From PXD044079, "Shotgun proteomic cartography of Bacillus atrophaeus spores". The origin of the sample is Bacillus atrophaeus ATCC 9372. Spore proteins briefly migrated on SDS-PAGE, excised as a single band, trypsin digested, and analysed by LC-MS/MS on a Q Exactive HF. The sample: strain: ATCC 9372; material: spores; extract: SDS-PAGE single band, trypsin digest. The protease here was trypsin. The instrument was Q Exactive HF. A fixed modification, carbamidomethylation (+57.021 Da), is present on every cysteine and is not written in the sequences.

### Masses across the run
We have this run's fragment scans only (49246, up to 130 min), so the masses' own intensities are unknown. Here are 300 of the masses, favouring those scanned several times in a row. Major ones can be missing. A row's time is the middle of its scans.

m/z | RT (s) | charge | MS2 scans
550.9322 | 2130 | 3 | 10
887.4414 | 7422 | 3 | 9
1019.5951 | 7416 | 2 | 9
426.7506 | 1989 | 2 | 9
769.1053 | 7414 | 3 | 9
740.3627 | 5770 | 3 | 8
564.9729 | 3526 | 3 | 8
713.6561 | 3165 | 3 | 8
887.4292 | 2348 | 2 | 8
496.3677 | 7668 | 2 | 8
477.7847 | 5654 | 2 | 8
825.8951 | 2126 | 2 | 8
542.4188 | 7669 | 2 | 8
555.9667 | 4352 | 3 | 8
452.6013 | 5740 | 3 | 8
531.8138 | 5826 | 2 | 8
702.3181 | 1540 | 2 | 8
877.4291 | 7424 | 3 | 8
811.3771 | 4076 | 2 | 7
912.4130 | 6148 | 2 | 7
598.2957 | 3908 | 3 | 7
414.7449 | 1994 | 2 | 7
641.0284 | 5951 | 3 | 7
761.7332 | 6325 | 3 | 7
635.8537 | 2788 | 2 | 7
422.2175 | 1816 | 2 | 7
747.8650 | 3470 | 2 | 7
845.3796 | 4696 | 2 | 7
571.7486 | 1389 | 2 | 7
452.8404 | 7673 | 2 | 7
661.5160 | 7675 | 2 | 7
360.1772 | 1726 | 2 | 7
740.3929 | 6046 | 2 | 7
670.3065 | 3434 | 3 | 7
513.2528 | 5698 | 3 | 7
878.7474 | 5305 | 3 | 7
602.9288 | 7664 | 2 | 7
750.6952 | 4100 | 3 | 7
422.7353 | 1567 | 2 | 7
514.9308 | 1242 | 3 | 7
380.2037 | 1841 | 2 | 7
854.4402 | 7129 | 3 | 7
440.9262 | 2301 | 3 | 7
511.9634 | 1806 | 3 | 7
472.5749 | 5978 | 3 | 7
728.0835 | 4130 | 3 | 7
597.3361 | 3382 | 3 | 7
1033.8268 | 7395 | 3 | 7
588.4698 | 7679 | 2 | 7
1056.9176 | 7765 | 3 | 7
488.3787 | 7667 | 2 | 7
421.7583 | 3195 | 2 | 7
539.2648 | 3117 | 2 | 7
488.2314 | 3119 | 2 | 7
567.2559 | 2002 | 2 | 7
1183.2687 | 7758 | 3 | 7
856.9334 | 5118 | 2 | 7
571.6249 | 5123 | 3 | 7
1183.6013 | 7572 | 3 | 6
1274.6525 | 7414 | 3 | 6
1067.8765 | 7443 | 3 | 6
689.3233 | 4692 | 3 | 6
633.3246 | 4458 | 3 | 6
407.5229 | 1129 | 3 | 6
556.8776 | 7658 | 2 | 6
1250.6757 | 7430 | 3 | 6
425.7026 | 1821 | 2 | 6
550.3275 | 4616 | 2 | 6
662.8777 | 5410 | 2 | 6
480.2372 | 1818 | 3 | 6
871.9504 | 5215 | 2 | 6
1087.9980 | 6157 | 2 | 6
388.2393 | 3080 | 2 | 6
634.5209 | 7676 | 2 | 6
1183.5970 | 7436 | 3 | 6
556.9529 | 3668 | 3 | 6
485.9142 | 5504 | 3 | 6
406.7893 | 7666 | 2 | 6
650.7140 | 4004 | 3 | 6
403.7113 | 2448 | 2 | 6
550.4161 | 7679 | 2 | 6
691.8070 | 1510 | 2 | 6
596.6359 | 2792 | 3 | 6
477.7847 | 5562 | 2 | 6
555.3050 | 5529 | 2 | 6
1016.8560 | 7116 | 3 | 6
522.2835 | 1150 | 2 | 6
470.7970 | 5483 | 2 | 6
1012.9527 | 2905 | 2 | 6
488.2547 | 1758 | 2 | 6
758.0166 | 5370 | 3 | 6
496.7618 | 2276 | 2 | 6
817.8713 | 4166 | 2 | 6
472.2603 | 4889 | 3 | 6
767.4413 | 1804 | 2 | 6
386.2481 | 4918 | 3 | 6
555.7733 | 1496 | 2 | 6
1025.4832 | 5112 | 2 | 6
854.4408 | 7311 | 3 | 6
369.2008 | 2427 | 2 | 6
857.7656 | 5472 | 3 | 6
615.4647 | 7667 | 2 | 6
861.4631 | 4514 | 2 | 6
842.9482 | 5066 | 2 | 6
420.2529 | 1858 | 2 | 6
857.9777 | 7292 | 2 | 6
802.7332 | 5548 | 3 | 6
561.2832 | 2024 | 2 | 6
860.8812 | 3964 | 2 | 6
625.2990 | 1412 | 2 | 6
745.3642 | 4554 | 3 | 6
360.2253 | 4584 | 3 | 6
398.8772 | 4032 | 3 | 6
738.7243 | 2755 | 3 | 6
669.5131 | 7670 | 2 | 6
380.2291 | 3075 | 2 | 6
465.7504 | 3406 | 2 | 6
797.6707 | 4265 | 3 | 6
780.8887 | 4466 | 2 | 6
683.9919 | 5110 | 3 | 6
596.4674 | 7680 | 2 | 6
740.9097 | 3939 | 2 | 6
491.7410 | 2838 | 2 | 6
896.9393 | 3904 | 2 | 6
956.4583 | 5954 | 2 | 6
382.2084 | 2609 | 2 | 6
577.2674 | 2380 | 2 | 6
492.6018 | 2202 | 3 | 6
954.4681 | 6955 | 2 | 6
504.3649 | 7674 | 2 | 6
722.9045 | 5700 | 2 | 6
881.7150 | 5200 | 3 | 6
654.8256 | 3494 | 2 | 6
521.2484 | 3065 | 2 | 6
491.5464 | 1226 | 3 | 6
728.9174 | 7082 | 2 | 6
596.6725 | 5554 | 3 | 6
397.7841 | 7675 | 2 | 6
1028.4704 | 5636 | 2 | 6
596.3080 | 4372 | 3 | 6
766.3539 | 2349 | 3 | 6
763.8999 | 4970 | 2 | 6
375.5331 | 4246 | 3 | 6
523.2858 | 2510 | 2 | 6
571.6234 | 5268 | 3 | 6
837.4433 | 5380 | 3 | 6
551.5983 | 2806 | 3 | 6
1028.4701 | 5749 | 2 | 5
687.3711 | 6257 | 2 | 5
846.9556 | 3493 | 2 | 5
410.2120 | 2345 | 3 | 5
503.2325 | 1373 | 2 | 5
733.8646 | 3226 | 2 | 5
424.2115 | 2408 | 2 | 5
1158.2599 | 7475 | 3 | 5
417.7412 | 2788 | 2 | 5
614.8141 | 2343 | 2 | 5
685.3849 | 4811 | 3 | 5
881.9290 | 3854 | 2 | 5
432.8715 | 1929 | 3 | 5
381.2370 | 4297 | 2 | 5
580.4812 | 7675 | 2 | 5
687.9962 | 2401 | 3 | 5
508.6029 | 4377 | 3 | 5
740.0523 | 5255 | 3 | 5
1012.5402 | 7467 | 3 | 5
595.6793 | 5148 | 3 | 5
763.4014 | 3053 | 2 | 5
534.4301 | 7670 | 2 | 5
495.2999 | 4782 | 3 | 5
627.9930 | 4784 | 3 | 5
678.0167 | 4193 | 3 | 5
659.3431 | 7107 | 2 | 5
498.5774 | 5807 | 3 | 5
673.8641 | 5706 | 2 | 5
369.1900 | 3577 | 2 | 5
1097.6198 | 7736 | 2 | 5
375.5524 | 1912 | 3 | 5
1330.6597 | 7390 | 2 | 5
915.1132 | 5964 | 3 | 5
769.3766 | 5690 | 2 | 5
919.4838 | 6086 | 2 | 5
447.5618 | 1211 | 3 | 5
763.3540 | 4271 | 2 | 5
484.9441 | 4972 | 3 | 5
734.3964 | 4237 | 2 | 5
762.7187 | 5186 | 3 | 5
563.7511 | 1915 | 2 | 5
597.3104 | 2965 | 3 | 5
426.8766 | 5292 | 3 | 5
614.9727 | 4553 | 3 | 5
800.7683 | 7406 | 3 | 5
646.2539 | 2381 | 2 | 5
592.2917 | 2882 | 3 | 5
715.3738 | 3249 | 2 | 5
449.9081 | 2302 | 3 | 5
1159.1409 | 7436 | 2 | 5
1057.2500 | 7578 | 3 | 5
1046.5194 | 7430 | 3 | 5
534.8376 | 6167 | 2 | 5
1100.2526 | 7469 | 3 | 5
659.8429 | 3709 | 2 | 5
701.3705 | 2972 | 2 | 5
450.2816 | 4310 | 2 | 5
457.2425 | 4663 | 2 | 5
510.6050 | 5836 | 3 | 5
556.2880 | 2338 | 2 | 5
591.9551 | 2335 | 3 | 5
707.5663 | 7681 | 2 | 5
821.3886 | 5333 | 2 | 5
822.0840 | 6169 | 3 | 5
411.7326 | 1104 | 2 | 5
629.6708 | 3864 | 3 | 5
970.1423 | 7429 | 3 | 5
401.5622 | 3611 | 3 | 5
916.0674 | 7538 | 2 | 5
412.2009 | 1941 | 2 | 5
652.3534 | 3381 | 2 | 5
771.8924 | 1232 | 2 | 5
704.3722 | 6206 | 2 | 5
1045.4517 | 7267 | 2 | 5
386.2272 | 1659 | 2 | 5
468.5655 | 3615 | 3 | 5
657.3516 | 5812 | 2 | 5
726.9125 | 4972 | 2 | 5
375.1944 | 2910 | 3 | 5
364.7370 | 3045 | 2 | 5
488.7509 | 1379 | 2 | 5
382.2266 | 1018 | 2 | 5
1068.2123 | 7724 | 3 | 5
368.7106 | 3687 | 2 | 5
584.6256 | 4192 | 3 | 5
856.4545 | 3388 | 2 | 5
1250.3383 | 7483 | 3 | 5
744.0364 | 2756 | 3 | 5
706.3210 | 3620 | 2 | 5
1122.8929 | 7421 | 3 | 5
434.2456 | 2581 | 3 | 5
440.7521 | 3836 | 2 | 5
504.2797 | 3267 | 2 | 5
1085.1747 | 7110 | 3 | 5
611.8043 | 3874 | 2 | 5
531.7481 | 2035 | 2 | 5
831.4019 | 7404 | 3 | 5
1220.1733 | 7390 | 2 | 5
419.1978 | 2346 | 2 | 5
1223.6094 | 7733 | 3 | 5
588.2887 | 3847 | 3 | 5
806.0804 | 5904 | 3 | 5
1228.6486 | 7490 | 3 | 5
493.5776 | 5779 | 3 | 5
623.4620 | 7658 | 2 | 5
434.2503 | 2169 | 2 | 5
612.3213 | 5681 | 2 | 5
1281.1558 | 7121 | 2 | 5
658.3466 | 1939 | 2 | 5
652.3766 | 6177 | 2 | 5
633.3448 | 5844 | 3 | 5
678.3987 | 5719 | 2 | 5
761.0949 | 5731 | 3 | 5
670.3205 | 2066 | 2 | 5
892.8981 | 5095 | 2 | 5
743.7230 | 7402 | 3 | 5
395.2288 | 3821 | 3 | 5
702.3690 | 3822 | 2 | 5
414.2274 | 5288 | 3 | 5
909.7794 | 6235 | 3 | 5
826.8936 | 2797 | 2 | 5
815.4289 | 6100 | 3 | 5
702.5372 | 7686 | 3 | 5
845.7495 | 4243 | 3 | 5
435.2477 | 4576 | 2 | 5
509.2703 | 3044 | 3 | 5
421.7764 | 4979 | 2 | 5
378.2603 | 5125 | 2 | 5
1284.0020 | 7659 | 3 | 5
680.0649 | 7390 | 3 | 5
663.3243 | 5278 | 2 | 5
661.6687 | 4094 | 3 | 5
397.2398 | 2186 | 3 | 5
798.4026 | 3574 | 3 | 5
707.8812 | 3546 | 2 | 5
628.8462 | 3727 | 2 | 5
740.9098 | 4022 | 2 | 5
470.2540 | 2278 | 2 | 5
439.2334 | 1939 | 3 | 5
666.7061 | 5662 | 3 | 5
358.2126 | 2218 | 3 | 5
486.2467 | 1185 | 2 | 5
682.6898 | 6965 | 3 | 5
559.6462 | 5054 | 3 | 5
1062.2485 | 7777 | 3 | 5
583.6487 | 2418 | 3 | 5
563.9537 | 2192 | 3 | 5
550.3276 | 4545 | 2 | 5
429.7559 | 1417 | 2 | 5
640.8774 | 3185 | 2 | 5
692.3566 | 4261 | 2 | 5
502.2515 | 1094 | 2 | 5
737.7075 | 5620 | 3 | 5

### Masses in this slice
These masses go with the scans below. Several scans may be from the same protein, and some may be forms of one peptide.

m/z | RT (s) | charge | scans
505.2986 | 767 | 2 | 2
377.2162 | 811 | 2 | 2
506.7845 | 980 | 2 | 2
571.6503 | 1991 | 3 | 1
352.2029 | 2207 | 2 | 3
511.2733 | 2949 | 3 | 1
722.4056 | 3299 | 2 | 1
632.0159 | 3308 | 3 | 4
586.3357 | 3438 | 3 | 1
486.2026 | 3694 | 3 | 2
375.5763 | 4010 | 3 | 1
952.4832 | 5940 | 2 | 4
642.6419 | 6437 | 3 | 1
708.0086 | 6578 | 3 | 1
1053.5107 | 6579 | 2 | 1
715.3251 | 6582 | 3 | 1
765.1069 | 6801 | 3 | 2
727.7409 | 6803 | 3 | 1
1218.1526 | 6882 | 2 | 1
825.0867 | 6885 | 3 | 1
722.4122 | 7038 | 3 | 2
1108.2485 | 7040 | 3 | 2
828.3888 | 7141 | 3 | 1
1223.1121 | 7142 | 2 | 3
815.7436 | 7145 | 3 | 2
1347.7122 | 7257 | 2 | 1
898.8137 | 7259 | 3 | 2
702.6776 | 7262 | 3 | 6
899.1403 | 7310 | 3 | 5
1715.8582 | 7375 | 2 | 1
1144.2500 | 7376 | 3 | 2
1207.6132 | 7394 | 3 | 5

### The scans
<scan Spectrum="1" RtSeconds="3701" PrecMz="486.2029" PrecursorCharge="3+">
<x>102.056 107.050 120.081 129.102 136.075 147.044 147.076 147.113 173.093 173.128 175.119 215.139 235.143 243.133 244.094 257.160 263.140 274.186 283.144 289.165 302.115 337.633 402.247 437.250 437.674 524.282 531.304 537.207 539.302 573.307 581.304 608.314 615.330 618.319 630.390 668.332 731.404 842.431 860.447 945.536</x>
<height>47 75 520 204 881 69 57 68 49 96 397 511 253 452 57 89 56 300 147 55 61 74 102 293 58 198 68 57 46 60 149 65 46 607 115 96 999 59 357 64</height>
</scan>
Best hit: no reliable match

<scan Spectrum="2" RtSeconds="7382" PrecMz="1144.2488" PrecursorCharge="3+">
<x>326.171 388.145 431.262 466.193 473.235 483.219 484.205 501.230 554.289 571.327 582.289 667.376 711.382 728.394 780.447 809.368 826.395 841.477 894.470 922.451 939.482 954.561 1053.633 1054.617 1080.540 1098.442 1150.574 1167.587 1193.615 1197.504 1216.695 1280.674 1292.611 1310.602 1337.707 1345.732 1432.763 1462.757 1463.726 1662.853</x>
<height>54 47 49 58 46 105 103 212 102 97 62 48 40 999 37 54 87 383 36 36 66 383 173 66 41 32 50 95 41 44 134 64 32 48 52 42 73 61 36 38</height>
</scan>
Best hit: SADNLPEVLDILGGPSDGTFSEYVIIPAENAVK
Est. probability: 90%
Other candidates: none in contention
Labelled peaks: 728.394: y(7)+; 954.561: y(9)+; 841.477: y(8)+; 501.230: b(5)+; 1053.633: y(10)+; 1216.695: y(11)+; 483.219: b(5)-H2O+; 484.205: b(5)-NH3+; 1167.587: b(11)+; 826.395: b(8)+; 1432.763: y(13)+; 939.482: b(9)+; 1280.674: b(12)+; 582.289: int(PAENAV); 809.368: b(8)-NH3+; 326.171: int(PEV); 1337.707: b(13)+; 431.262: y(4)+; 388.145: b(4)+; 473.235: a(5)+; 1345.732: y(12)+; 922.451: b(9)-NH3+

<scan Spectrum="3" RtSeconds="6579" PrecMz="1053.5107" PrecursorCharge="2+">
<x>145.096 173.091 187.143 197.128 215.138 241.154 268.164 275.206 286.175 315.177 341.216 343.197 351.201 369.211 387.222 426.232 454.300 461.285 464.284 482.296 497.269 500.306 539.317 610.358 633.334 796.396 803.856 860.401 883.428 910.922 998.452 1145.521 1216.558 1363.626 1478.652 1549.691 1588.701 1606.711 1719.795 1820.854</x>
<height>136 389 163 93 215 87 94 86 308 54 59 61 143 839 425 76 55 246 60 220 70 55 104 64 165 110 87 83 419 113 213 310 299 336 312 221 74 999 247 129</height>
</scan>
Best hit: TALTIGADFAFDSYGDWKK
Est. probability: 99%
Other candidates: none in contention
Labelled peaks: 1606.711: y(14)+; 369.211: b(4)-H2O+; 387.222: b(4)+; 883.428: y(7)+; 173.091: b(2)+; 1363.626: y(11)+; 1478.652: y(12)+; 1145.521: y(9)+; 286.175: b(3)+; 1216.558: y(10)+; 1719.795: y(15)+; 461.285: y(3)+; 1549.691: y(13)+; 482.296: b(5)-H2O+; 215.138: int(LT); 998.452: y(8)+; 633.334: y(5)+; 187.143: int(LT-CO); 145.096: a(2)+; 1820.854: y(16)+; 910.922: y(16)++; 796.396: y(6)+; 539.317: b(6)-H2O+; 268.164: b(3)-H2O+; 197.128: int(LT-H2O); 803.856: y(14)++; 275.206: y(2)+; 860.401: y(15)++; 1588.701: y(14)-H2O+; 610.358: b(7)-H2O+; 343.197: int(TIGA); 500.306: b(5)+

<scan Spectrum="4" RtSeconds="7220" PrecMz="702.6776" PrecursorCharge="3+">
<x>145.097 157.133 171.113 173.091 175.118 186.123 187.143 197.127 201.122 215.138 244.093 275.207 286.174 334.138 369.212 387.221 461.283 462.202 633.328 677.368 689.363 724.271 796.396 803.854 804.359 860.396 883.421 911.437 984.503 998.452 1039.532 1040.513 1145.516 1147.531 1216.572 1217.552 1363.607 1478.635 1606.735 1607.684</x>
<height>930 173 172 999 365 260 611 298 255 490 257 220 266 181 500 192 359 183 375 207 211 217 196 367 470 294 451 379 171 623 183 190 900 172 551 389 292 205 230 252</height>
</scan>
Same neutral mass as scan 3, in a different charge state, but 11 min later. The peaks in common include that scan's y(8)+, y(9)+, y(10)+, y(11)+, y(12)+, y(14)+, y(14)++ and y(15)++.
Best hit: TALTIGADFAFDSYGDWKK
Est. probability: 99%
Other candidates: none in contention
Labelled peaks: 173.091: b(2)+; 145.097: a(2)+; 1145.516: y(9)+; 998.452: y(8)+; 187.143: int(LT-CO); 1216.572: y(10)+; 369.212: b(4)-H2O+; 215.138: int(LT); 804.359: y(14)++ M+1; 883.421: y(7)+; 633.328: y(5)+; 803.854: y(14)++; 461.283: y(3)+; 197.127: int(LT-H2O); 860.396: y(15)++; 1363.607: y(11)+; 286.174: b(3)+; 244.093: int(GAD); 1606.735: y(14)+; 275.207: y(2)+; 1478.635: y(12)+; 796.396: y(6)+; 387.221: b(4)+; 334.138: int(ADF); 171.113: int(IG)

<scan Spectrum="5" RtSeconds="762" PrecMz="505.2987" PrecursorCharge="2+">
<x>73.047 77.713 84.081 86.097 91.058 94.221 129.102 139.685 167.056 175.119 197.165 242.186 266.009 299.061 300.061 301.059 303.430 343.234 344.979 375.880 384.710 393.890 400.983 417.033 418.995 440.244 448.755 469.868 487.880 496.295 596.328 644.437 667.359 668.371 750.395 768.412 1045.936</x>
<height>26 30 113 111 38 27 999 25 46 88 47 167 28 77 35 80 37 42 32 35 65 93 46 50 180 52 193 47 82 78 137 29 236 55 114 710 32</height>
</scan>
Best hit: IKTAGLNHR
Est. probability: 99%
Other candidates: none in contention
Labelled peaks: 768.412: y(7)+; 667.359: y(6)+; 448.755: y(8)++; 242.186: b(2)+; 596.328: y(5)+; 750.395: y(7)-H2O+; 84.081: K-NH3 immonium; 86.097: L/I immonium; 175.119: y(1)+; 496.295: prec-H2O++; 384.710: y(7)++; 440.244: y(8)-NH3++; 343.234: b(3)+

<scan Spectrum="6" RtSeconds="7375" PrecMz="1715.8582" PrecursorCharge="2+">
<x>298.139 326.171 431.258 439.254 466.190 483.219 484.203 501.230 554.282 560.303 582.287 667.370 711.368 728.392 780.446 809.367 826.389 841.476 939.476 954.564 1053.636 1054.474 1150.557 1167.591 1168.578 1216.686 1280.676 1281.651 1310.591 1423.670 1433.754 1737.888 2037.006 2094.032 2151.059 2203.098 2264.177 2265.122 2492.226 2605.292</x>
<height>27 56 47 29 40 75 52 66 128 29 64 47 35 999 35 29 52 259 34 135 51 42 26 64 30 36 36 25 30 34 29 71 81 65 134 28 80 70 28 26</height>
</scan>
Same neutral mass as scan 2, in a different charge state and at about the same time. Shared peaks include scan 2's b(11)+, b(12)+, y(4)+, y(7)+, y(8)+, y(9)+, y(10)+ and y(11)+.
Best hit: SADNLPEVLDILGGPSDGTFSEYVIIPAENAVK
Est. probability: 90%
Other candidates: none in contention
Labelled peaks: 728.392: y(7)+; 841.476: y(8)+; 954.564: y(9)+; 2151.059: y(21)+; 554.282: int(PEVLD); 2037.006: y(19)+; 2264.177: y(22)+; 483.219: b(5)-H2O+; 1737.888: y(16)+; 501.230: b(5)+; 2094.032: y(20)+; 582.287: int(PAENAV); 1167.591: b(11)+; 326.171: int(PEV); 484.203: b(5)-NH3+; 826.389: b(8)+; 1053.636: y(10)+; 431.258: y(4)+; 1216.686: y(11)+; 1280.676: b(12)+; 711.368: y(7)-NH3+; 939.476: b(9)+; 809.367: b(8)-NH3+; 560.303: y(5)+; 439.254: int(LPEV); 2492.226: y(24)+; 298.139: int(PAE); 2605.292: y(25)+; 1150.557: b(11)-NH3+

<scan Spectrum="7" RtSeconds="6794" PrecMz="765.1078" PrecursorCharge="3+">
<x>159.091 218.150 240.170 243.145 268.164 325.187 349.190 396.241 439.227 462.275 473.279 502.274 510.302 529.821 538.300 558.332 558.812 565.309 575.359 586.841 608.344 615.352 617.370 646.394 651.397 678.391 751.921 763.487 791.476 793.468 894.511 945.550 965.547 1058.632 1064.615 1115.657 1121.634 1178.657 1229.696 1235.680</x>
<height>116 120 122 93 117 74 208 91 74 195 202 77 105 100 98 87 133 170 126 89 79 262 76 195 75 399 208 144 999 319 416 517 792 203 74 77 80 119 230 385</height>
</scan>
Best hit: KGEHIIIPGIGGGVATFALLMAK
Est. probability: 99%
Other candidates: none in contention
Labelled peaks: 791.476: b(7)+; 965.547: y(9)+; 945.550: b(9)+; 894.511: y(8)+; 678.391: b(6)+; 1235.680: y(13)+; 793.468: y(7)+; 615.352: b(13)++; 1229.696: b(13)+; 349.190: y(3)+; 751.921: y(16)++; 1058.632: b(10)+; 473.279: b(9)++; 462.275: y(4)+; 646.394: y(6)+; 565.309: b(5)+; 575.359: y(5)+; 218.150: y(2)+; 1178.657: y(12)+; 268.164: int(IPG); 529.821: b(10)++; 396.241: b(7)++; 586.841: b(12)++; 558.332: b(11)++; 1121.634: y(11)+; 1115.657: b(11)+; 325.187: int(PGIG); 1064.615: y(10)+; 439.227: int(PGIGGG)

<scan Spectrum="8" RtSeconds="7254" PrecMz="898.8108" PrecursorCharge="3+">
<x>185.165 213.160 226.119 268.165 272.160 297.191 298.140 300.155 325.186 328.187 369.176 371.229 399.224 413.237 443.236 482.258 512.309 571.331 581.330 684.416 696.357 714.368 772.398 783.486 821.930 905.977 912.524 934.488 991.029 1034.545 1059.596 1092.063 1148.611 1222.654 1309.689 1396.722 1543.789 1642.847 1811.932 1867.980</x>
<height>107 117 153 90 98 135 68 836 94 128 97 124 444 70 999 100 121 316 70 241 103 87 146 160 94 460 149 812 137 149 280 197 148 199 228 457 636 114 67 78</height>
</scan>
Best hit: ADIVLDSIGPAVFSSYFEVLKPNGR
Est. probability: 99%
Other candidates: none in contention
Labelled peaks: 443.236: y(4)+; 300.155: b(3)+; 934.488: y(17)++; 1543.789: y(13)+; 905.977: y(16)++; 1396.722: y(12)+; 399.224: b(4)+; 571.331: y(5)+; 1059.596: y(9)+; 684.416: y(6)+; 1309.689: y(11)+; 1222.654: y(10)+; 1092.063: y(20)++; 783.486: y(7)+; 226.119: int(GPA); 1034.545: y(19)++; 912.524: y(8)+; 1148.611: y(21)++; 772.398: y(13)++; 991.029: y(18)++; 328.187: int(DIV); 371.229: a(4)+; 512.309: b(5)+; 213.160: int(IV); 1642.847: y(14)+; 185.165: int(IV-CO); 696.357: b(7)-H2O+; 272.160: a(3)+; 325.186: int(GPAV); 821.930: y(14)++; 268.165: int(IGP); 714.368: b(7)+; 1867.980: y(17)+

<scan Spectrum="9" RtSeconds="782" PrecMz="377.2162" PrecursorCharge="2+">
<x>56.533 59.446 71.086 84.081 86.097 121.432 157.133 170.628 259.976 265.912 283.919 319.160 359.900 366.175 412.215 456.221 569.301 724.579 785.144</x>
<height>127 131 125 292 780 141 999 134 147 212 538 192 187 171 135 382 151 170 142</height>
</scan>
Best hit: AIIHDGK
Est. probability: 98%
Other candidates: none in contention
Labelled peaks: 157.133: a(2)+; 86.097: L/I immonium; 456.221: y(4)+; 84.081: K-NH3 immonium; 319.160: y(3)+; 366.175: int(IHD); 569.301: y(5)+

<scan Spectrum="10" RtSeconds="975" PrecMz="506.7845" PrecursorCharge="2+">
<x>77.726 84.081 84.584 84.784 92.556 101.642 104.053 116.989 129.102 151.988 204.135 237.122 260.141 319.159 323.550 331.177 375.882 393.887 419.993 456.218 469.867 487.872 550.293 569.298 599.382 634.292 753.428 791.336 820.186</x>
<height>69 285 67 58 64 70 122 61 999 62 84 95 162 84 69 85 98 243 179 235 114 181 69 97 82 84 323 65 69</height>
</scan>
Compared with scan 9, the neutral mass is about 259.14 Da heavier. The peaks in common include that scan's y(3)+, y(4)+ and y(5)+.
Best hit: MKAIIHDGK
Est. probability: 99%
Other candidates: none in contention
Labelled peaks: 129.102: y(1)-H2O+; 753.428: y(7)+; 84.081: K-NH3 immonium; 456.218: y(4)+; 260.141: b(2)+; 104.053: M immonium; 569.298: y(5)+; 331.177: b(3)+; 319.159: y(3)+; 204.135: y(2)+

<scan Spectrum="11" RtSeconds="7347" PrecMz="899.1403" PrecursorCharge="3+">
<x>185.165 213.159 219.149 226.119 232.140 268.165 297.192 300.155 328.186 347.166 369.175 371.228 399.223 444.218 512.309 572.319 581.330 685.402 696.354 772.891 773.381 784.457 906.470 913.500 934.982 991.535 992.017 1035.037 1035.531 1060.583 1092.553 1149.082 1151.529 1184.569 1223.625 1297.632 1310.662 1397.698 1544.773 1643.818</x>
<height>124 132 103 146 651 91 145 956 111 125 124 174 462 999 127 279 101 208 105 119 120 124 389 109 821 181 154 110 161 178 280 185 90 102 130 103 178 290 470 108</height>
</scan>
Against scan 8, the neutral mass is about 0.99 Da heavier. The peaks in common include scan 8's b(3)+, b(4)+ and b(5)+. Shifted by that mass: that scan's y(4)+ to 444.218, y(5)+ to 572.319, y(6)+ to 685.402, y(7)+ to 784.457, y(8)+ to 913.500.
Best hit: ADIVLDSIGPAVFSSYFEVLKPN[Deamidated]GR
Est. probability: 99%
Other candidates: none in contention
Labelled peaks: 444.218: y(4)+; 300.155: b(3)+; 934.982: y(17)++; 232.140: y(2)+; 1544.773: y(13)+; 399.223: b(4)+; 906.470: y(16)++; 1397.698: y(12)+; 1092.553: y(20)++; 572.319: y(5)+; 685.402: y(6)+; 1149.082: y(21)++; 991.535: y(18)++; 1310.662: y(11)+; 1060.583: y(9)+; 371.228: a(4)+; 1035.531: y(19)++ M+1; 226.119: int(GPA); 213.159: int(IV); 1223.625: y(10)+; 512.309: b(5)+; 347.166: y(3)+; 784.457: y(7)+; 185.165: int(IV-CO); 772.891: y(13)++; 328.186: int(DIV); 1035.037: y(19)++; 913.500: y(8)+; 1643.818: y(14)+; 696.354: b(7)-H2O+; 268.165: int(IGP)

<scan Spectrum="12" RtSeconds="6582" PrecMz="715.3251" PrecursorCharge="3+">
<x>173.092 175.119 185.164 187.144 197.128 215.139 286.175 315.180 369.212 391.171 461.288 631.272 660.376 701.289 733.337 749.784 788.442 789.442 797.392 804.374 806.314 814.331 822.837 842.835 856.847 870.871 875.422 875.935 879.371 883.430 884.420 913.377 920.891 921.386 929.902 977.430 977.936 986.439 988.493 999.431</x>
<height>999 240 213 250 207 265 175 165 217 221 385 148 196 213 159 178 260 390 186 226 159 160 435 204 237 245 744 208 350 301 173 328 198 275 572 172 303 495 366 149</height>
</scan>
Best hit: TALTIGADFAFDSYGDWKK, carrying a calcium ion in place of two protons (+37.947 Da) at an undetermined site
Est. probability: 40%
Other candidates: something else, 60%
Labelled peaks: 173.092: b(2)+; 929.902: y(16)++; 986.439: y(17)++; 822.837: y(14)++; 461.288: y(3)+; 879.371: y(15)++; 977.936: y(17)-NH3++; 883.430: y(7)+; 921.386: y(16)-NH3++; 215.139: int(LT); 187.144: int(LT-CO); 870.871: y(15)-NH3++; 369.212: b(4)-H2O+; 197.128: int(LT-H2O); 920.891: y(16)-H2O++; 286.175: b(3)+; 977.430: y(17)-H2O++; 315.180: int(WK); 814.331: y(14)-NH3++; 999.431: b(10)+

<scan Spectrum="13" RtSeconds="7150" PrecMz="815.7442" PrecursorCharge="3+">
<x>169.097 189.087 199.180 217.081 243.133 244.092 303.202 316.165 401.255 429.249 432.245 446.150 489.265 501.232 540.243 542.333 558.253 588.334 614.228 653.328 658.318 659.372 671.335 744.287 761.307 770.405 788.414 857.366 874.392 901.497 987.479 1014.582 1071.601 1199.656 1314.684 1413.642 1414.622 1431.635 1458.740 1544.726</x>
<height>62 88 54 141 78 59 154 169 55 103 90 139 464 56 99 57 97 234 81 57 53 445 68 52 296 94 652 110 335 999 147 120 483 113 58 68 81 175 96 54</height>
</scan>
Best hit: SENDPAFILGSDGAGIIEAVGEGVK
Est. probability: 99%
Other candidates: none in contention
Labelled peaks: 901.497: y(9)+; 788.414: y(8)+; 1071.601: y(11)+; 489.265: y(5)+; 659.372: y(7)+; 874.392: b(8)+; 761.307: b(7)+; 588.334: y(6)+; 1431.635: b(15)+; 316.165: int(PAF); 303.202: y(3)+; 987.479: b(9)+; 217.081: b(2)+; 446.150: b(4)+; 1014.582: y(10)+; 1199.656: y(13)+; 857.366: b(8)-NH3+; 429.249: int(PAFI); 1458.740: y(16)+; 770.405: y(8)-H2O+; 432.245: y(4)+; 189.087: a(2)+; 243.133: int(IE); 169.097: int(PA); 244.092: int(EN); 1314.684: y(14)+; 542.333: int(PAFIL); 1544.726: b(16)+; 744.287: b(7)-NH3+

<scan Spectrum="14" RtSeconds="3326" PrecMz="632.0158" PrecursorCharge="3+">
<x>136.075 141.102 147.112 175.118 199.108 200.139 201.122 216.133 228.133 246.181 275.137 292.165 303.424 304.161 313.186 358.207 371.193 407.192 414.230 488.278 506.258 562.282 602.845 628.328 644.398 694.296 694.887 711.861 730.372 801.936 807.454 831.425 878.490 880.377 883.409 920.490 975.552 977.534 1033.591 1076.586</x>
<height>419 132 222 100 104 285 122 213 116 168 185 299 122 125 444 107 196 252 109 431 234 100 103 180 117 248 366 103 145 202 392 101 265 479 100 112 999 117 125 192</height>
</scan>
Best hit: YKDVPSKTPAYGEVLVK
Est. probability: 99%
Other candidates: none in contention
Labelled peaks: 975.552: y(9)+; 313.186: int(PSK); 488.278: y(9)++; 136.075: Y immonium; 807.454: y(7)+; 694.887: y(13)++; 292.165: b(2)+; 878.490: y(8)+; 407.192: b(3)+; 506.258: b(4)+; 147.112: y(1)+; 216.133: int(SK); 801.936: y(15)++; 1076.586: y(10)+; 275.137: b(2)-NH3+; 246.181: y(2)+; 644.398: y(6)+; 414.230: int(PSKT); 199.108: int(TP); 602.845: y(11)++

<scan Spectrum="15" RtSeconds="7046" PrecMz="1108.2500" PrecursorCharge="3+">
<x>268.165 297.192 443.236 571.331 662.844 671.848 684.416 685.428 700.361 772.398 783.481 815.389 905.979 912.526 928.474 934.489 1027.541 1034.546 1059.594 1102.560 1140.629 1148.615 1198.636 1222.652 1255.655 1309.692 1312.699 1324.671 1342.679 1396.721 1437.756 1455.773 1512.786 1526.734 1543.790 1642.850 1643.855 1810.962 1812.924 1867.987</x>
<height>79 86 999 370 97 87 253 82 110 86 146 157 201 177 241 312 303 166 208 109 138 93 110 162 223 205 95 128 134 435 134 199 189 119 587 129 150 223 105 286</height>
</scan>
Compared with scan 8, this peptide measures about 628.32 Da heavier. Recurring here: that scan's y(12)+, y(13)+, y(13)++, y(14)+, y(16)++, y(17)+, y(17)++ and y(19)++. Moved by the same mass: scan 8's b(3)+ to 928.474 (b(9)+ here), b(4)+ to 1027.541 (b(10)+ here), b(5)+ to 1140.629 (b(11)+ here), b(7)+ to 1342.679 (b(13)+ here).
Best hit: SLNGEKADIVLDSIGPAVFSSYFEVLKPNGR
Est. probability: 99%
Other candidates: none in contention
Labelled peaks: 443.236: y(4)+; 1543.790: y(13)+; 1396.721: y(12)+; 571.331: y(5)+; 934.489: y(17)++; 1027.541: b(10)+; 1867.987: y(17)+; 684.416: y(6)+; 928.474: b(9)+; 1810.962: y(16)+; 1255.655: b(12)+; 1059.594: y(9)+; 1309.692: y(11)+; 905.979: y(16)++; 1455.773: b(14)+; 1512.786: b(15)+; 912.526: y(8)+; 1034.546: y(19)++; 1222.652: y(10)+; 815.389: b(8)+; 1643.855: y(14)+ M+1; 783.481: y(7)+; 1140.629: b(11)+; 1437.756: b(14)-H2O+; 1342.679: b(13)+; 1642.850: y(14)+; 1324.671: b(13)-H2O+; 700.361: b(7)+; 662.844: b(13)-H2O++; 671.848: b(13)++; 772.398: y(13)++; 268.165: int(IGP)

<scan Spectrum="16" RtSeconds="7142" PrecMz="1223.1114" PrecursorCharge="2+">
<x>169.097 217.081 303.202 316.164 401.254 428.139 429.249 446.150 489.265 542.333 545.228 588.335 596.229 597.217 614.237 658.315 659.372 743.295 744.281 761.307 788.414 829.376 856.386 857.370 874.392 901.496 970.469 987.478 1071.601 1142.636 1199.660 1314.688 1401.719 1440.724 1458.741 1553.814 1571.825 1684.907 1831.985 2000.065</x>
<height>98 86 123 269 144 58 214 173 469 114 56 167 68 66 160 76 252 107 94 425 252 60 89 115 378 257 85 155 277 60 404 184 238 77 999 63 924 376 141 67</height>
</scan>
The same neutral mass as scan 13, in a different charge state and at about the same time. Recurring here: scan 13's y(6)+, y(7)+, y(8)+, y(9)+, y(11)+, y(13)+, y(14)+ and y(16)+.
Best hit: SENDPAFILGSDGAGIIEAVGEGVK
Est. probability: 99%
Other candidates: none in contention
Labelled peaks: 1458.741: y(16)+; 1571.825: y(17)+; 489.265: y(5)+; 761.307: b(7)+; 1199.660: y(13)+; 874.392: b(8)+; 1684.907: y(18)+; 1071.601: y(11)+; 316.164: int(PAF); 901.496: y(9)+; 659.372: y(7)+; 788.414: y(8)+; 1401.719: y(15)+; 429.249: int(PAFI); 1314.688: y(14)+; 446.150: b(4)+; 588.335: y(6)+; 614.237: b(6)+; 987.478: b(9)+; 1831.985: y(19)+; 303.202: y(3)+; 857.370: b(8)-NH3+; 542.333: int(PAFIL); 743.295: b(7)-H2O+; 169.097: int(PA); 744.281: b(7)-NH3+; 856.386: b(8)-H2O+; 217.081: b(2)+; 1440.724: y(16)-H2O+; 596.229: b(6)-H2O+; 2000.065: y(21)+; 597.217: b(6)-NH3+; 1553.814: y(17)-H2O+; 1142.636: y(12)+; 428.139: b(4)-H2O+

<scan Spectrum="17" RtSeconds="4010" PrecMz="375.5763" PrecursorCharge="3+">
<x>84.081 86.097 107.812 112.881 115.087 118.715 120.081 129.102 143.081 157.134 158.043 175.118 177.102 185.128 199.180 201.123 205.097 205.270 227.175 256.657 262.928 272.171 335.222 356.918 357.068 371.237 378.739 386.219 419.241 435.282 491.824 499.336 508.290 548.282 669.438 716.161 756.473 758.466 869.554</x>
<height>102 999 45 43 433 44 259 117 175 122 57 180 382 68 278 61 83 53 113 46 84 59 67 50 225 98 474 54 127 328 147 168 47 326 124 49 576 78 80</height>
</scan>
Best hit: AALISGIKVPR
Est. probability: 99%
Other candidates: none in contention
Labelled peaks: 86.097: L/I immonium; 756.473: y(7)+; 378.739: y(7)++; 115.087: a(2)+; 435.282: y(8)++; 199.180: int(LI-CO); 175.118: y(1)+; 143.081: b(2)+; 499.336: y(4)+; 491.824: y(9)++; 669.438: y(6)+; 157.134: int(AL-CO); 227.175: int(LI); 84.081: K-NH3 immonium; 371.237: y(3)+; 869.554: y(8)+; 185.128: int(AL); 335.222: y(6)++; 201.123: int(IS); 272.171: y(2)+

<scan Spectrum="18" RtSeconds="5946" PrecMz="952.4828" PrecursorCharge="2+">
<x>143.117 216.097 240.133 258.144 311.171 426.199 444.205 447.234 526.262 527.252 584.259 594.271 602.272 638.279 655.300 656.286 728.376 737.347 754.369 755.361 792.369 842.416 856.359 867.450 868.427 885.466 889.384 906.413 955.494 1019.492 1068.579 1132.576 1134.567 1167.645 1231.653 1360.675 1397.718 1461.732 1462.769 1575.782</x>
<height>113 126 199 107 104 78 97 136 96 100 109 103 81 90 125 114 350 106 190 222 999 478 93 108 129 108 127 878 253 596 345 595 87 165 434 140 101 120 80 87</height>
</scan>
Best hit: GLSANTEVIINPTM[Oxidation]NWK
Est. probability: 99%
Other candidates: none in contention
Labelled peaks: 792.369: y(6)+; 906.413: y(7)+; 1019.492: y(8)+; 1132.576: y(9)+; 842.416: y(7)-CH4SO+; 1231.653: y(10)+; 728.376: y(6)-CH4SO+; 1068.579: y(9)-CH4SO+; 955.494: y(8)-CH4SO+; 755.361: b(8)-NH3+; 240.133: b(3)-H2O+; 754.369: b(8)-H2O+; 1167.645: y(10)-CH4SO+; 1360.675: y(11)+; 447.234: y(3)+; 868.427: b(9)-NH3+; 889.384: y(7)-NH3+; 216.097: int(NT); 655.300: b(7)-H2O+; 1461.732: y(12)+; 656.286: b(7)-NH3+; 143.117: a(2)+; 867.450: b(9)-H2O+; 885.466: b(9)+; 258.144: b(3)+; 311.171: b(4)-H2O+; 594.271: y(4)+; 527.252: b(6)-NH3+; 444.205: int(NTEV); 526.262: b(6)-H2O+; 1575.782: y(13)+; 426.199: b(5)-NH3+

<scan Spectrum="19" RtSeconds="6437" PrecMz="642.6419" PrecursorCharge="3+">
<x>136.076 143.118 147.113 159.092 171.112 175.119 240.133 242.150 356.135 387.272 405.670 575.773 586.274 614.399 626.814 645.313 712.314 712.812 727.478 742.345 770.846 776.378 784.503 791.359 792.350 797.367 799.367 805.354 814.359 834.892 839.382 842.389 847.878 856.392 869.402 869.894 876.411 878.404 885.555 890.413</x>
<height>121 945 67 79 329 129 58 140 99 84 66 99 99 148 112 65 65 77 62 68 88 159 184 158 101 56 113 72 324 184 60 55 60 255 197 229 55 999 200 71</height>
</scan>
Best hit: GLSANTEVIINPTMNWK and a calcium ion in place of two protons (+37.947 Da), position not fixed by the fragments
Est. probability: 40%
Other candidates: something else, 60%
Labelled peaks: 878.404: y(15)++; 143.118: a(2)+; 171.112: b(2)+; 869.894: y(15)-NH3++; 869.402: y(15)-H2O++; 834.892: y(14)++; 776.378: y(6)+; 799.367: y(13)++; 159.092: W immonium; 890.413: y(7)+; 742.345: y(12)++; 147.113: y(1)+; 240.133: b(3)-H2O+

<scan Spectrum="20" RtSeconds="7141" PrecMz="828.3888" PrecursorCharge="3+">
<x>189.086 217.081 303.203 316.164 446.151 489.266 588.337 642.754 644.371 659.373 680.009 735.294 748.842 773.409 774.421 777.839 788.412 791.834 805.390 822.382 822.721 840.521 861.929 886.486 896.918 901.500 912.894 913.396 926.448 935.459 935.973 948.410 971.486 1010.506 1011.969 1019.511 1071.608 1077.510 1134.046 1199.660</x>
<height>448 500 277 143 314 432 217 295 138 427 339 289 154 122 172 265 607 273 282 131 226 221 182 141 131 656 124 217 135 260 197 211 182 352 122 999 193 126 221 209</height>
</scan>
Compared with scan 13, this peptide measures about 37.93 Da heavier. Recurring here: that scan's y(3)+, y(5)+, y(6)+, y(7)+, y(8)+, y(9)+, y(11)+ and y(13)+.
Best hit: SENDPAFILGSDGAGIIEAVGEGVK and a calcium ion in place of two protons (+37.947 Da), position not fixed by the fragments
Est. probability: 90%
Other candidates: none in contention
Labelled peaks: 1019.511: y(21)++; 901.500: y(9)+; 788.412: y(8)+; 217.081: b(2)+; 189.086: a(2)+; 489.266: y(5)+; 659.373: y(7)+; 1010.506: y(21)-H2O++; 446.151: b(4)+; 805.390: y(17)++; 303.203: y(3)+; 935.459: y(19)++; 822.721: prec-NH3+++; 1134.046: y(23)++; 588.337: y(6)+; 1199.660: y(13)+; 1071.608: y(11)+; 861.929: y(18)++; 748.842: y(16)++; 316.164: int(PAF); 926.448: y(19)-H2O++; 822.382: prec-H2O+++

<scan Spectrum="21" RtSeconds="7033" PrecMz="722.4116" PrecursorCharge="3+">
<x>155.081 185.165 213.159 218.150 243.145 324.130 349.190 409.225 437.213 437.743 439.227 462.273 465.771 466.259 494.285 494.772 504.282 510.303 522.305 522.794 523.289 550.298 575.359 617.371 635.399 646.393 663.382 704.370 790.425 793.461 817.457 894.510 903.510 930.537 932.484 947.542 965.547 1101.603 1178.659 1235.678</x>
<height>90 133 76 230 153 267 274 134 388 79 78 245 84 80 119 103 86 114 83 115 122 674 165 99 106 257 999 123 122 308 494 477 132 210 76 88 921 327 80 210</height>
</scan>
Relative to scan 7, the neutral mass is about 128.09 Da lighter. Recurring here: that scan's y(4)+, y(5)+, y(6)+, y(7)+, y(8)+, y(9)+, y(12)+ and y(13)+. Shifted by that mass: that scan's b(5)+ to 437.213 (b(4)+ here), b(6)+ to 550.298 (b(5)+ here), b(7)+ to 663.382 (b(6)+ here), b(9)+ to 817.457 (b(8)+ here), b(10)+ to 930.537 (b(9)+ here).
Best hit: GEHIIIPGIGGGVATFALLMAK
Est. probability: 99%
Other candidates: none in contention
Labelled peaks: 663.382: b(6)+; 965.547: y(9)+; 550.298: b(5)+; 817.457: b(8)+; 894.510: y(8)+; 437.213: b(4)+; 1101.603: b(12)+; 793.461: y(7)+; 349.190: y(3)+; 324.130: b(3)+; 646.393: y(6)+; 462.273: y(4)+; 218.150: y(2)+; 930.537: b(9)+; 1235.678: y(13)+; 575.359: y(5)+; 494.285: b(10)++; 522.794: b(11)++; 155.081: int(PG); 947.542: y(9)-H2O+; 465.771: b(9)++; 522.305: a(5)+; 1178.659: y(12)+; 439.227: int(PGIGGG)

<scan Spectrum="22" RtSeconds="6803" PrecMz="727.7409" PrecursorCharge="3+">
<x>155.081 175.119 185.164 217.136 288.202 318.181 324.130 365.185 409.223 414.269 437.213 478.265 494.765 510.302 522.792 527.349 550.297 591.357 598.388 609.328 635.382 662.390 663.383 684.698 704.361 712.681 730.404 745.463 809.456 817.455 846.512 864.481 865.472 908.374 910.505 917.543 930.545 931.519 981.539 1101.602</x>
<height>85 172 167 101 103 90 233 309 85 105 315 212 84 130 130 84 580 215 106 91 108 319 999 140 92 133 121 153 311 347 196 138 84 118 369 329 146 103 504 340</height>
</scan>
Against scan 21, the neutral mass is about 15.99 Da heavier. The peaks in common include scan 21's b(3)+, b(4)+, b(5)+, b(6)+, b(8)+, b(9)+, b(11)++ and b(12)+. Moved by the same mass: scan 21's y(3)+ to 365.185, y(4)+ to 478.265, y(5)+ to 591.357, y(6)+ to 662.390, y(7)+ to 809.456.
Best hit: GEHIIIPGIGGGVATFALLM[Oxidation]AK
Est. probability: 99%
Other candidates: none in contention
Labelled peaks: 663.383: b(6)+; 550.297: b(5)+; 981.539: y(9)+; 910.505: y(8)+; 817.455: b(8)+; 1101.602: b(12)+; 917.543: y(9)-CH4SO+; 662.390: y(6)+; 437.213: b(4)+; 809.456: y(7)+; 365.185: y(3)+; 324.130: b(3)+; 591.357: y(5)+; 478.265: y(4)+; 846.512: y(8)-CH4SO+; 745.463: y(7)-CH4SO+; 930.545: b(9)+; 522.792: b(11)++; 635.382: a(6)+; 598.388: y(6)-CH4SO+; 414.269: y(4)-CH4SO+; 155.081: int(PG)

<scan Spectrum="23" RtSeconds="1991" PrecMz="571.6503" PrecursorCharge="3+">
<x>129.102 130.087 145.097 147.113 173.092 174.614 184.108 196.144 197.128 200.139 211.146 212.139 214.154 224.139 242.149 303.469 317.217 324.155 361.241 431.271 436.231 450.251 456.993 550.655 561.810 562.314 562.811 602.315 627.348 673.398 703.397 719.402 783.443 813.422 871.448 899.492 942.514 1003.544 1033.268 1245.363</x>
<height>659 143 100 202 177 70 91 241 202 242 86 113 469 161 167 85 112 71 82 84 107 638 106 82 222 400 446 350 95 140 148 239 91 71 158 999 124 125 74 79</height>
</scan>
Best hit: M[Oxidation]KAIIHDGKSGIEGLK
Est. probability: 90%
Other candidates: none in contention
Labelled peaks: 129.102: y(1)-H2O+; 719.402: y(14)++; 147.113: y(1)+; 703.397: y(7)+; 130.087: y(1)-NH3+; 1003.544: y(10)+; 212.139: b(2)-CH4SO+; 317.217: y(3)+; 627.348: y(12)++; 783.443: y(15)++

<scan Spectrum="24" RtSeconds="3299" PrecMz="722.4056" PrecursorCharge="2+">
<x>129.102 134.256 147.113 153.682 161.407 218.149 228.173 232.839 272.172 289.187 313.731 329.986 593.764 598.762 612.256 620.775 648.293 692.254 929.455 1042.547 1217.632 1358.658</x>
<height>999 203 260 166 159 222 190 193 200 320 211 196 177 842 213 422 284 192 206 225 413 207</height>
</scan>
Best hit: KVGEEASEVIIAAK
Est. probability: 90%
Other candidates: none in contention
Labelled peaks: 129.102: y(1)-H2O+; 289.187: y(3)+; 147.113: y(1)+; 1042.547: b(10)+; 218.149: y(2)+; 929.455: b(9)+; 228.173: b(2)+

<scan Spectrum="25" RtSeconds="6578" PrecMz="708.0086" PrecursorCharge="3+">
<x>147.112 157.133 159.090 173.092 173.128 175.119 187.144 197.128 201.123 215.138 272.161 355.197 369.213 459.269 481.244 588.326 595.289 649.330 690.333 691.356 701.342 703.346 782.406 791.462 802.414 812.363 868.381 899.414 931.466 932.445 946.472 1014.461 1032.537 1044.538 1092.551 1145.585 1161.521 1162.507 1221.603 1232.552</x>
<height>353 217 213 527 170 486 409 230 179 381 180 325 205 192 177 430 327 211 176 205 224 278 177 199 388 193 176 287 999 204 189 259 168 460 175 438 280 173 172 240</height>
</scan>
Best hit: TALTIGADFAFDSYGDW[Oxidation]KK
Est. probability: 35%
Other candidates: something else, 65%
Labelled peaks: 173.092: b(2)+; 147.112: y(1)+; 1161.521: y(9)+; 1014.461: y(8)+; 1232.552: y(10)+; 159.090: W immonium; 649.330: y(5)+; 369.213: b(4)-H2O+; 459.269: y(3)-H2O+; 272.161: int(TIG)

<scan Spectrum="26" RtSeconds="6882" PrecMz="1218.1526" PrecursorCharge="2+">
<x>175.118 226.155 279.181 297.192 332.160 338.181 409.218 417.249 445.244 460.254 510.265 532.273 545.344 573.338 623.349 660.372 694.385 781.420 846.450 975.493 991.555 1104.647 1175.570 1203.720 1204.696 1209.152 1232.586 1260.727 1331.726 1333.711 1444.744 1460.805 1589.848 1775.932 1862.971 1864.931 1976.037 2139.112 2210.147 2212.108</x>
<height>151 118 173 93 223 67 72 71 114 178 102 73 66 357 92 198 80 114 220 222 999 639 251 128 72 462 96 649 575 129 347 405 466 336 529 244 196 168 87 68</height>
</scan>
Best hit: KPAYLSWEEAGVLPLSALTAYR
Est. probability: 99%
Other candidates: none in contention
Labelled peaks: 991.555: y(9)+; 1260.727: y(12)+; 1104.647: y(10)+; 1862.971: y(17)+; 1589.848: y(15)+; 1209.152: prec-H2O++; 1460.805: y(14)+; 573.338: b(5)+; 1444.744: b(13)+; 1775.932: y(16)+; 1175.570: b(10)+; 332.160: int(PAY); 975.493: b(8)+; 846.450: b(7)+; 660.372: b(6)+; 1976.037: y(18)+; 460.254: b(4)+; 279.181: b(3)-H2O+; 2139.112: y(19)+; 175.118: y(1)+; 226.155: b(2)+; 781.420: y(7)+; 445.244: int(PAYL); 510.265: y(4)+; 1232.586: b(11)+; 297.192: b(3)+; 623.349: y(5)+; 2210.147: y(20)+; 694.385: y(6)+; 532.273: int(PAYLS); 409.218: y(3)+; 338.181: y(2)+; 545.344: a(5)+

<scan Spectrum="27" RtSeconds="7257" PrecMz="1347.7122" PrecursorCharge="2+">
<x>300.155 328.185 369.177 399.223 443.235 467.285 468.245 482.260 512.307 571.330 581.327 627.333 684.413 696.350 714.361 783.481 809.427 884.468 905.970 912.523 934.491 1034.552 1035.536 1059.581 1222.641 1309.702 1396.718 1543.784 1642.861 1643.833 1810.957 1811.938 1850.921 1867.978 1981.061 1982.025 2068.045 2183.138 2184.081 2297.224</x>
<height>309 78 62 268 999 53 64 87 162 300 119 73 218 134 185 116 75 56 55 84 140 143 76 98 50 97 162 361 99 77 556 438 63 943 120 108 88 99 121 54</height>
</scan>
The same neutral mass as scan 8, in a different charge state and at about the same time. Recurring here: scan 8's y(11)+, y(12)+, y(13)+, y(14)+, y(16)++, y(17)+, y(17)++ and y(19)++.
Best hit: ADIVLDSIGPAVFSSYFEVLKPNGR
Est. probability: 99%
Other candidates: none in contention
Labelled peaks: 443.235: y(4)+; 1867.978: y(17)+; 1810.957: y(16)+; 1543.784: y(13)+; 300.155: b(3)+; 571.330: y(5)+; 399.223: b(4)+; 684.413: y(6)+; 714.361: b(7)+; 512.307: b(5)+; 1396.718: y(12)+; 1034.552: y(19)++; 934.491: y(17)++; 696.350: b(7)-H2O+; 1981.061: y(18)+; 783.481: y(7)+; 1642.861: y(14)+; 2183.138: y(20)+; 1059.581: y(9)+; 1309.702: y(11)+; 2068.045: y(19)+; 912.523: y(8)+; 328.185: int(DIV); 809.427: b(8)-H2O+; 627.333: b(6)+; 1850.921: y(17)-NH3+; 884.468: b(9)+; 905.970: y(16)++; 1222.641: y(10)+

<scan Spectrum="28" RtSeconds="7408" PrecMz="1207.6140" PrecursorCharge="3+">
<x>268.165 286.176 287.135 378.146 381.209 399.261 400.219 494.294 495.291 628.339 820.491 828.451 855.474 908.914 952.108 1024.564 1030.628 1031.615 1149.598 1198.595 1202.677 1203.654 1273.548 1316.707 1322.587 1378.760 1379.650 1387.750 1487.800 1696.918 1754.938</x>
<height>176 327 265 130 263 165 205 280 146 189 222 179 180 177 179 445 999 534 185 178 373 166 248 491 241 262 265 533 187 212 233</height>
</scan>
Best hit: no peptide assigned

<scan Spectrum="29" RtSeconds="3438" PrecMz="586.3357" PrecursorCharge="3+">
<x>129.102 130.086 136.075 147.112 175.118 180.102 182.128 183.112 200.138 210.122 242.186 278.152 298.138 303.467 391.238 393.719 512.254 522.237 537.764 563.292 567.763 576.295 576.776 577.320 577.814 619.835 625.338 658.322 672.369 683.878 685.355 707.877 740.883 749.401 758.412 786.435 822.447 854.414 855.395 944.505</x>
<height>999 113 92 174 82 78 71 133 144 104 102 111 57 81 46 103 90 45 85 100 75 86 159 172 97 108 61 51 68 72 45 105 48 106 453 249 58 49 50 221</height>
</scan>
Against scan 5, the neutral mass is about 747.40 Da heavier. The peaks in common include scan 5's b(2)+. Shifted by that mass, divided by the ion's charge: that scan's y(7)++ to 758.412 (y(13)++ here), y(8)++ to 822.447 (y(14)++ here).
Best hit: IKTAGLNHRDLFLMK
Est. probability: 99%
Other candidates: none in contention
Labelled peaks: 129.102: y(1)-H2O+; 758.412: y(13)++; 147.112: y(1)+; 130.086: y(1)-NH3+; 278.152: y(2)+; 749.401: y(6)-NH3+; 707.877: y(12)++; 242.186: b(2)+; 683.878: b(12)++; 672.369: y(11)++; 822.447: y(14)++; 391.238: y(3)+

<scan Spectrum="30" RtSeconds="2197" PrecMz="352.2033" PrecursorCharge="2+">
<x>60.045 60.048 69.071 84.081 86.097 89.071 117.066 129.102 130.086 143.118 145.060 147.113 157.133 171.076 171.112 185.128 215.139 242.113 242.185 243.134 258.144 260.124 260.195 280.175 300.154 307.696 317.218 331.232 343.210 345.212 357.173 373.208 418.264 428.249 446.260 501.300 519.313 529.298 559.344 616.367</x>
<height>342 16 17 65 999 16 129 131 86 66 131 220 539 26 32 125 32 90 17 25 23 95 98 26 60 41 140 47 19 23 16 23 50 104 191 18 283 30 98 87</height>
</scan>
Best hit: SGIEGLK
Est. probability: 99%
Other candidates: none in contention
Labelled peaks: 86.097: L/I immonium; 60.045: a(1)+; 147.113: y(1)+; 446.260: y(4)+; 317.218: y(3)+; 145.060: b(2)+; 129.102: y(1)-H2O+; 117.066: a(2)+; 428.249: y(4)-H2O+; 559.344: y(5)+; 260.195: y(2)+; 616.367: y(6)+; 130.086: y(1)-NH3+; 143.118: int(GI-CO); 84.081: K-NH3 immonium; 300.154: int(GIE); 171.112: int(GI); 215.139: int(IE-CO); 280.175: y(5)++; 243.134: int(IE); 258.144: b(3)+; 242.185: y(2)-H2O+
Probable second peptide in the scan: ALTSALK, 2+, precursor 352.22. Ions: 185.128: b(2)+; 331.232: y(3)+; 373.208: b(4)+; 418.264: y(4)+; 519.313: y(5)+

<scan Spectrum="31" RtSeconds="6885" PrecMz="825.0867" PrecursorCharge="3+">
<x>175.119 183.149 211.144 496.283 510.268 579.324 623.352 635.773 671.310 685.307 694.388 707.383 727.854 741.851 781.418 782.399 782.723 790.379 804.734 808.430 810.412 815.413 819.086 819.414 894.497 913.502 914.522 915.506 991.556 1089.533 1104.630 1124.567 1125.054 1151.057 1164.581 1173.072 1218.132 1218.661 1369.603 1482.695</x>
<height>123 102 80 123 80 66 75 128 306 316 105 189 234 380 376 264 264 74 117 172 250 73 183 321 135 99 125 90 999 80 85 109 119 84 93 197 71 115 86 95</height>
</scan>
Relative to scan 26, the neutral mass is about 37.95 Da heavier. Recurring here: scan 26's y(1)+, y(4)+, y(5)+, y(6)+, y(7)+, y(9)+ and y(10)+. Shifted by that mass: that scan's b(13)+ to 1482.695.
Best hit: KPAYLSWEEAGVLPLSALTAYR plus a calcium ion in place of two protons (+37.947 Da), site not determined
Est. probability: 90%
Other candidates: none in contention
Labelled peaks: 991.556: y(9)+; 741.851: b(13)++; 781.418: y(7)+; 819.414: prec-NH3+++; 685.307: b(12)++; 1173.072: y(21)++; 819.086: prec-H2O+++; 894.497: y(8)+; 635.773: b(11)++; 496.283: y(9)++; 175.119: y(1)+; 1124.567: y(20)++; 694.388: y(6)+; 183.149: int(LP-CO); 1482.695: b(13)+; 1164.581: y(21)-NH3++; 1369.603: b(12)+; 1104.630: y(10)+; 211.144: int(LP); 510.268: y(4)+; 623.352: y(5)+; 790.379: b(14)++

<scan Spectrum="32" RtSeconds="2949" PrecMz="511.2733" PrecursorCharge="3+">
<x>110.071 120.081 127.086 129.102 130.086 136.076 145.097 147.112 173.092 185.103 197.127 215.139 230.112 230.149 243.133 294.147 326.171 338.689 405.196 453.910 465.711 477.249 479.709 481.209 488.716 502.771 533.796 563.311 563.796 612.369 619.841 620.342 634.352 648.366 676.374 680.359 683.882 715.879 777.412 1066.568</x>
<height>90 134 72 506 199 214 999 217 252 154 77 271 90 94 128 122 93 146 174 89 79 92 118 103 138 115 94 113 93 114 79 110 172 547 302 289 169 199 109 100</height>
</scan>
Best hit: TAGLNHRDLFLM[Oxidation]K
Est. probability: 90%
Other candidates: none in contention
Labelled peaks: 145.097: a(2)+; 129.102: y(1)-H2O+; 680.359: y(11)++; 173.092: b(2)+; 147.112: y(1)+; 130.086: y(1)-NH3+; 715.879: y(12)++; 683.882: y(12)-CH4SO++; 120.081: F immonium; 294.147: y(2)+; 230.149: y(2)-CH4SO+; 230.112: b(3)+; 110.071: H immonium; 453.910: y(11)+++

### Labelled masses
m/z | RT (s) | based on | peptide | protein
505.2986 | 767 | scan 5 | IKTAGLNHR | Oxidoreductase (A0ABN3Z8R7)
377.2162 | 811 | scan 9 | AIIHDGK | Oxidoreductase (A0ABN3Z8R7)
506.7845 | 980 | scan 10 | MKAIIHDGK | Oxidoreductase (A0ABN3Z8R7)
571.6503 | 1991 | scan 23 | M[Oxidation]KAIIHDGKSGIEGLK | Oxidoreductase (A0ABN3Z8R7)
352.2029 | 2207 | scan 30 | SGIEGLK | Oxidoreductase (A0ABN3Z8R7)
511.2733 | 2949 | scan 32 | TAGLNHRDLFLM[Oxidation]K | Oxidoreductase (A0ABN3Z8R7)
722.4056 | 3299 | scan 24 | KVGEEASEVIIAAK | hisI
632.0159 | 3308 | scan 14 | YKDVPSKTPAYGEVLVK | Oxidoreductase (A0ABN3Z8R7)
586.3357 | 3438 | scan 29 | IKTAGLNHRDLFLMK | Oxidoreductase (A0ABN3Z8R7)
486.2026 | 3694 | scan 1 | no label | -
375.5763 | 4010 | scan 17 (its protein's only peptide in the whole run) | AALISGIKVPR | Ribose ABC transporter permease (A0ABM5M1Y2) (rests on one peptide)
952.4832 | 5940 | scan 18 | GLSANTEVIINPTM[Oxidation]NWK | Oxidoreductase (A0ABN3Z8R7)
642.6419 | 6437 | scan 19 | GLSANTEVIINPTMNWK + a calcium ion in place of two protons (+37.947 Da) (site open) (only a guess) | Oxidoreductase (A0ABN3Z8R7), if the peptide is right
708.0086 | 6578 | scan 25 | TALTIGADFAFDSYGDW[Oxidation]KK (only a guess) | Oxidoreductase (A0ABN3Z8R7), if the peptide is right
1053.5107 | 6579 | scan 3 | TALTIGADFAFDSYGDWKK | Oxidoreductase (A0ABN3Z8R7)
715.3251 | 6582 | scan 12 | TALTIGADFAFDSYGDWKK plus a calcium ion in place of two protons (+37.947 Da), site not determined (only a guess) | Oxidoreductase (A0ABN3Z8R7), if the peptide is right
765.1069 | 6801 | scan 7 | KGEHIIIPGIGGGVATFALLMAK | Oxidoreductase (A0ABN3Z8R7)
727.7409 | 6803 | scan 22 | GEHIIIPGIGGGVATFALLM[Oxidation]AK | Oxidoreductase (A0ABN3Z8R7)
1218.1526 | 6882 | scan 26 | KPAYLSWEEAGVLPLSALTAYR | Oxidoreductase (A0ABN3Z8R7)
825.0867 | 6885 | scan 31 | KPAYLSWEEAGVLPLSALTAYR plus a calcium ion in place of two protons (+37.947 Da), site not determined | Oxidoreductase (A0ABN3Z8R7)
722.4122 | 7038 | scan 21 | GEHIIIPGIGGGVATFALLMAK | Oxidoreductase (A0ABN3Z8R7)
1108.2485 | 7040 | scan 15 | SLNGEKADIVLDSIGPAVFSSYFEVLKPNGR | Oxidoreductase (A0ABN3Z8R7)
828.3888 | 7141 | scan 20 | SENDPAFILGSDGAGIIEAVGEGVK and a calcium ion in place of two protons (+37.947 Da), position not fixed by the fragments | Oxidoreductase (A0ABN3Z8R7)
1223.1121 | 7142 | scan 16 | SENDPAFILGSDGAGIIEAVGEGVK | Oxidoreductase (A0ABN3Z8R7)
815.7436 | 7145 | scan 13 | SENDPAFILGSDGAGIIEAVGEGVK | Oxidoreductase (A0ABN3Z8R7)
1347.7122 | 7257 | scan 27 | ADIVLDSIGPAVFSSYFEVLKPNGR | Oxidoreductase (A0ABN3Z8R7)
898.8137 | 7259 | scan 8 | ADIVLDSIGPAVFSSYFEVLKPNGR | Oxidoreductase (A0ABN3Z8R7)
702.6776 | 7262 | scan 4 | TALTIGADFAFDSYGDWKK | Oxidoreductase (A0ABN3Z8R7)
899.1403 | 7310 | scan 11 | ADIVLDSIGPAVFSSYFEVLKPN[Deamidated]GR | Oxidoreductase (A0ABN3Z8R7)
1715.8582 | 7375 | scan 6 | SADNLPEVLDILGGPSDGTFSEYVIIPAENAVK | Oxidoreductase (A0ABN3Z8R7)
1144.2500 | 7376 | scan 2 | SADNLPEVLDILGGPSDGTFSEYVIIPAENAVK | Oxidoreductase (A0ABN3Z8R7)
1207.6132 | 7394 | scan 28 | no label | -

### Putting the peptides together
- Scans 2, 3, 4, 5, 6, 7, 8, 9, 10, 11, 13, 14, 15, 16, 18, 20, 21, 22, 23, 26, 27, 29, 30, 31 and 32: 17 peptides of Oxidoreductase (BATR1942_07305, A0ABN3Z8R7). These scans cover residues 1-48, 51-147, 157-179 and 197-246 of its 329 residues. Scans 12, 19 and 25 may belong here too.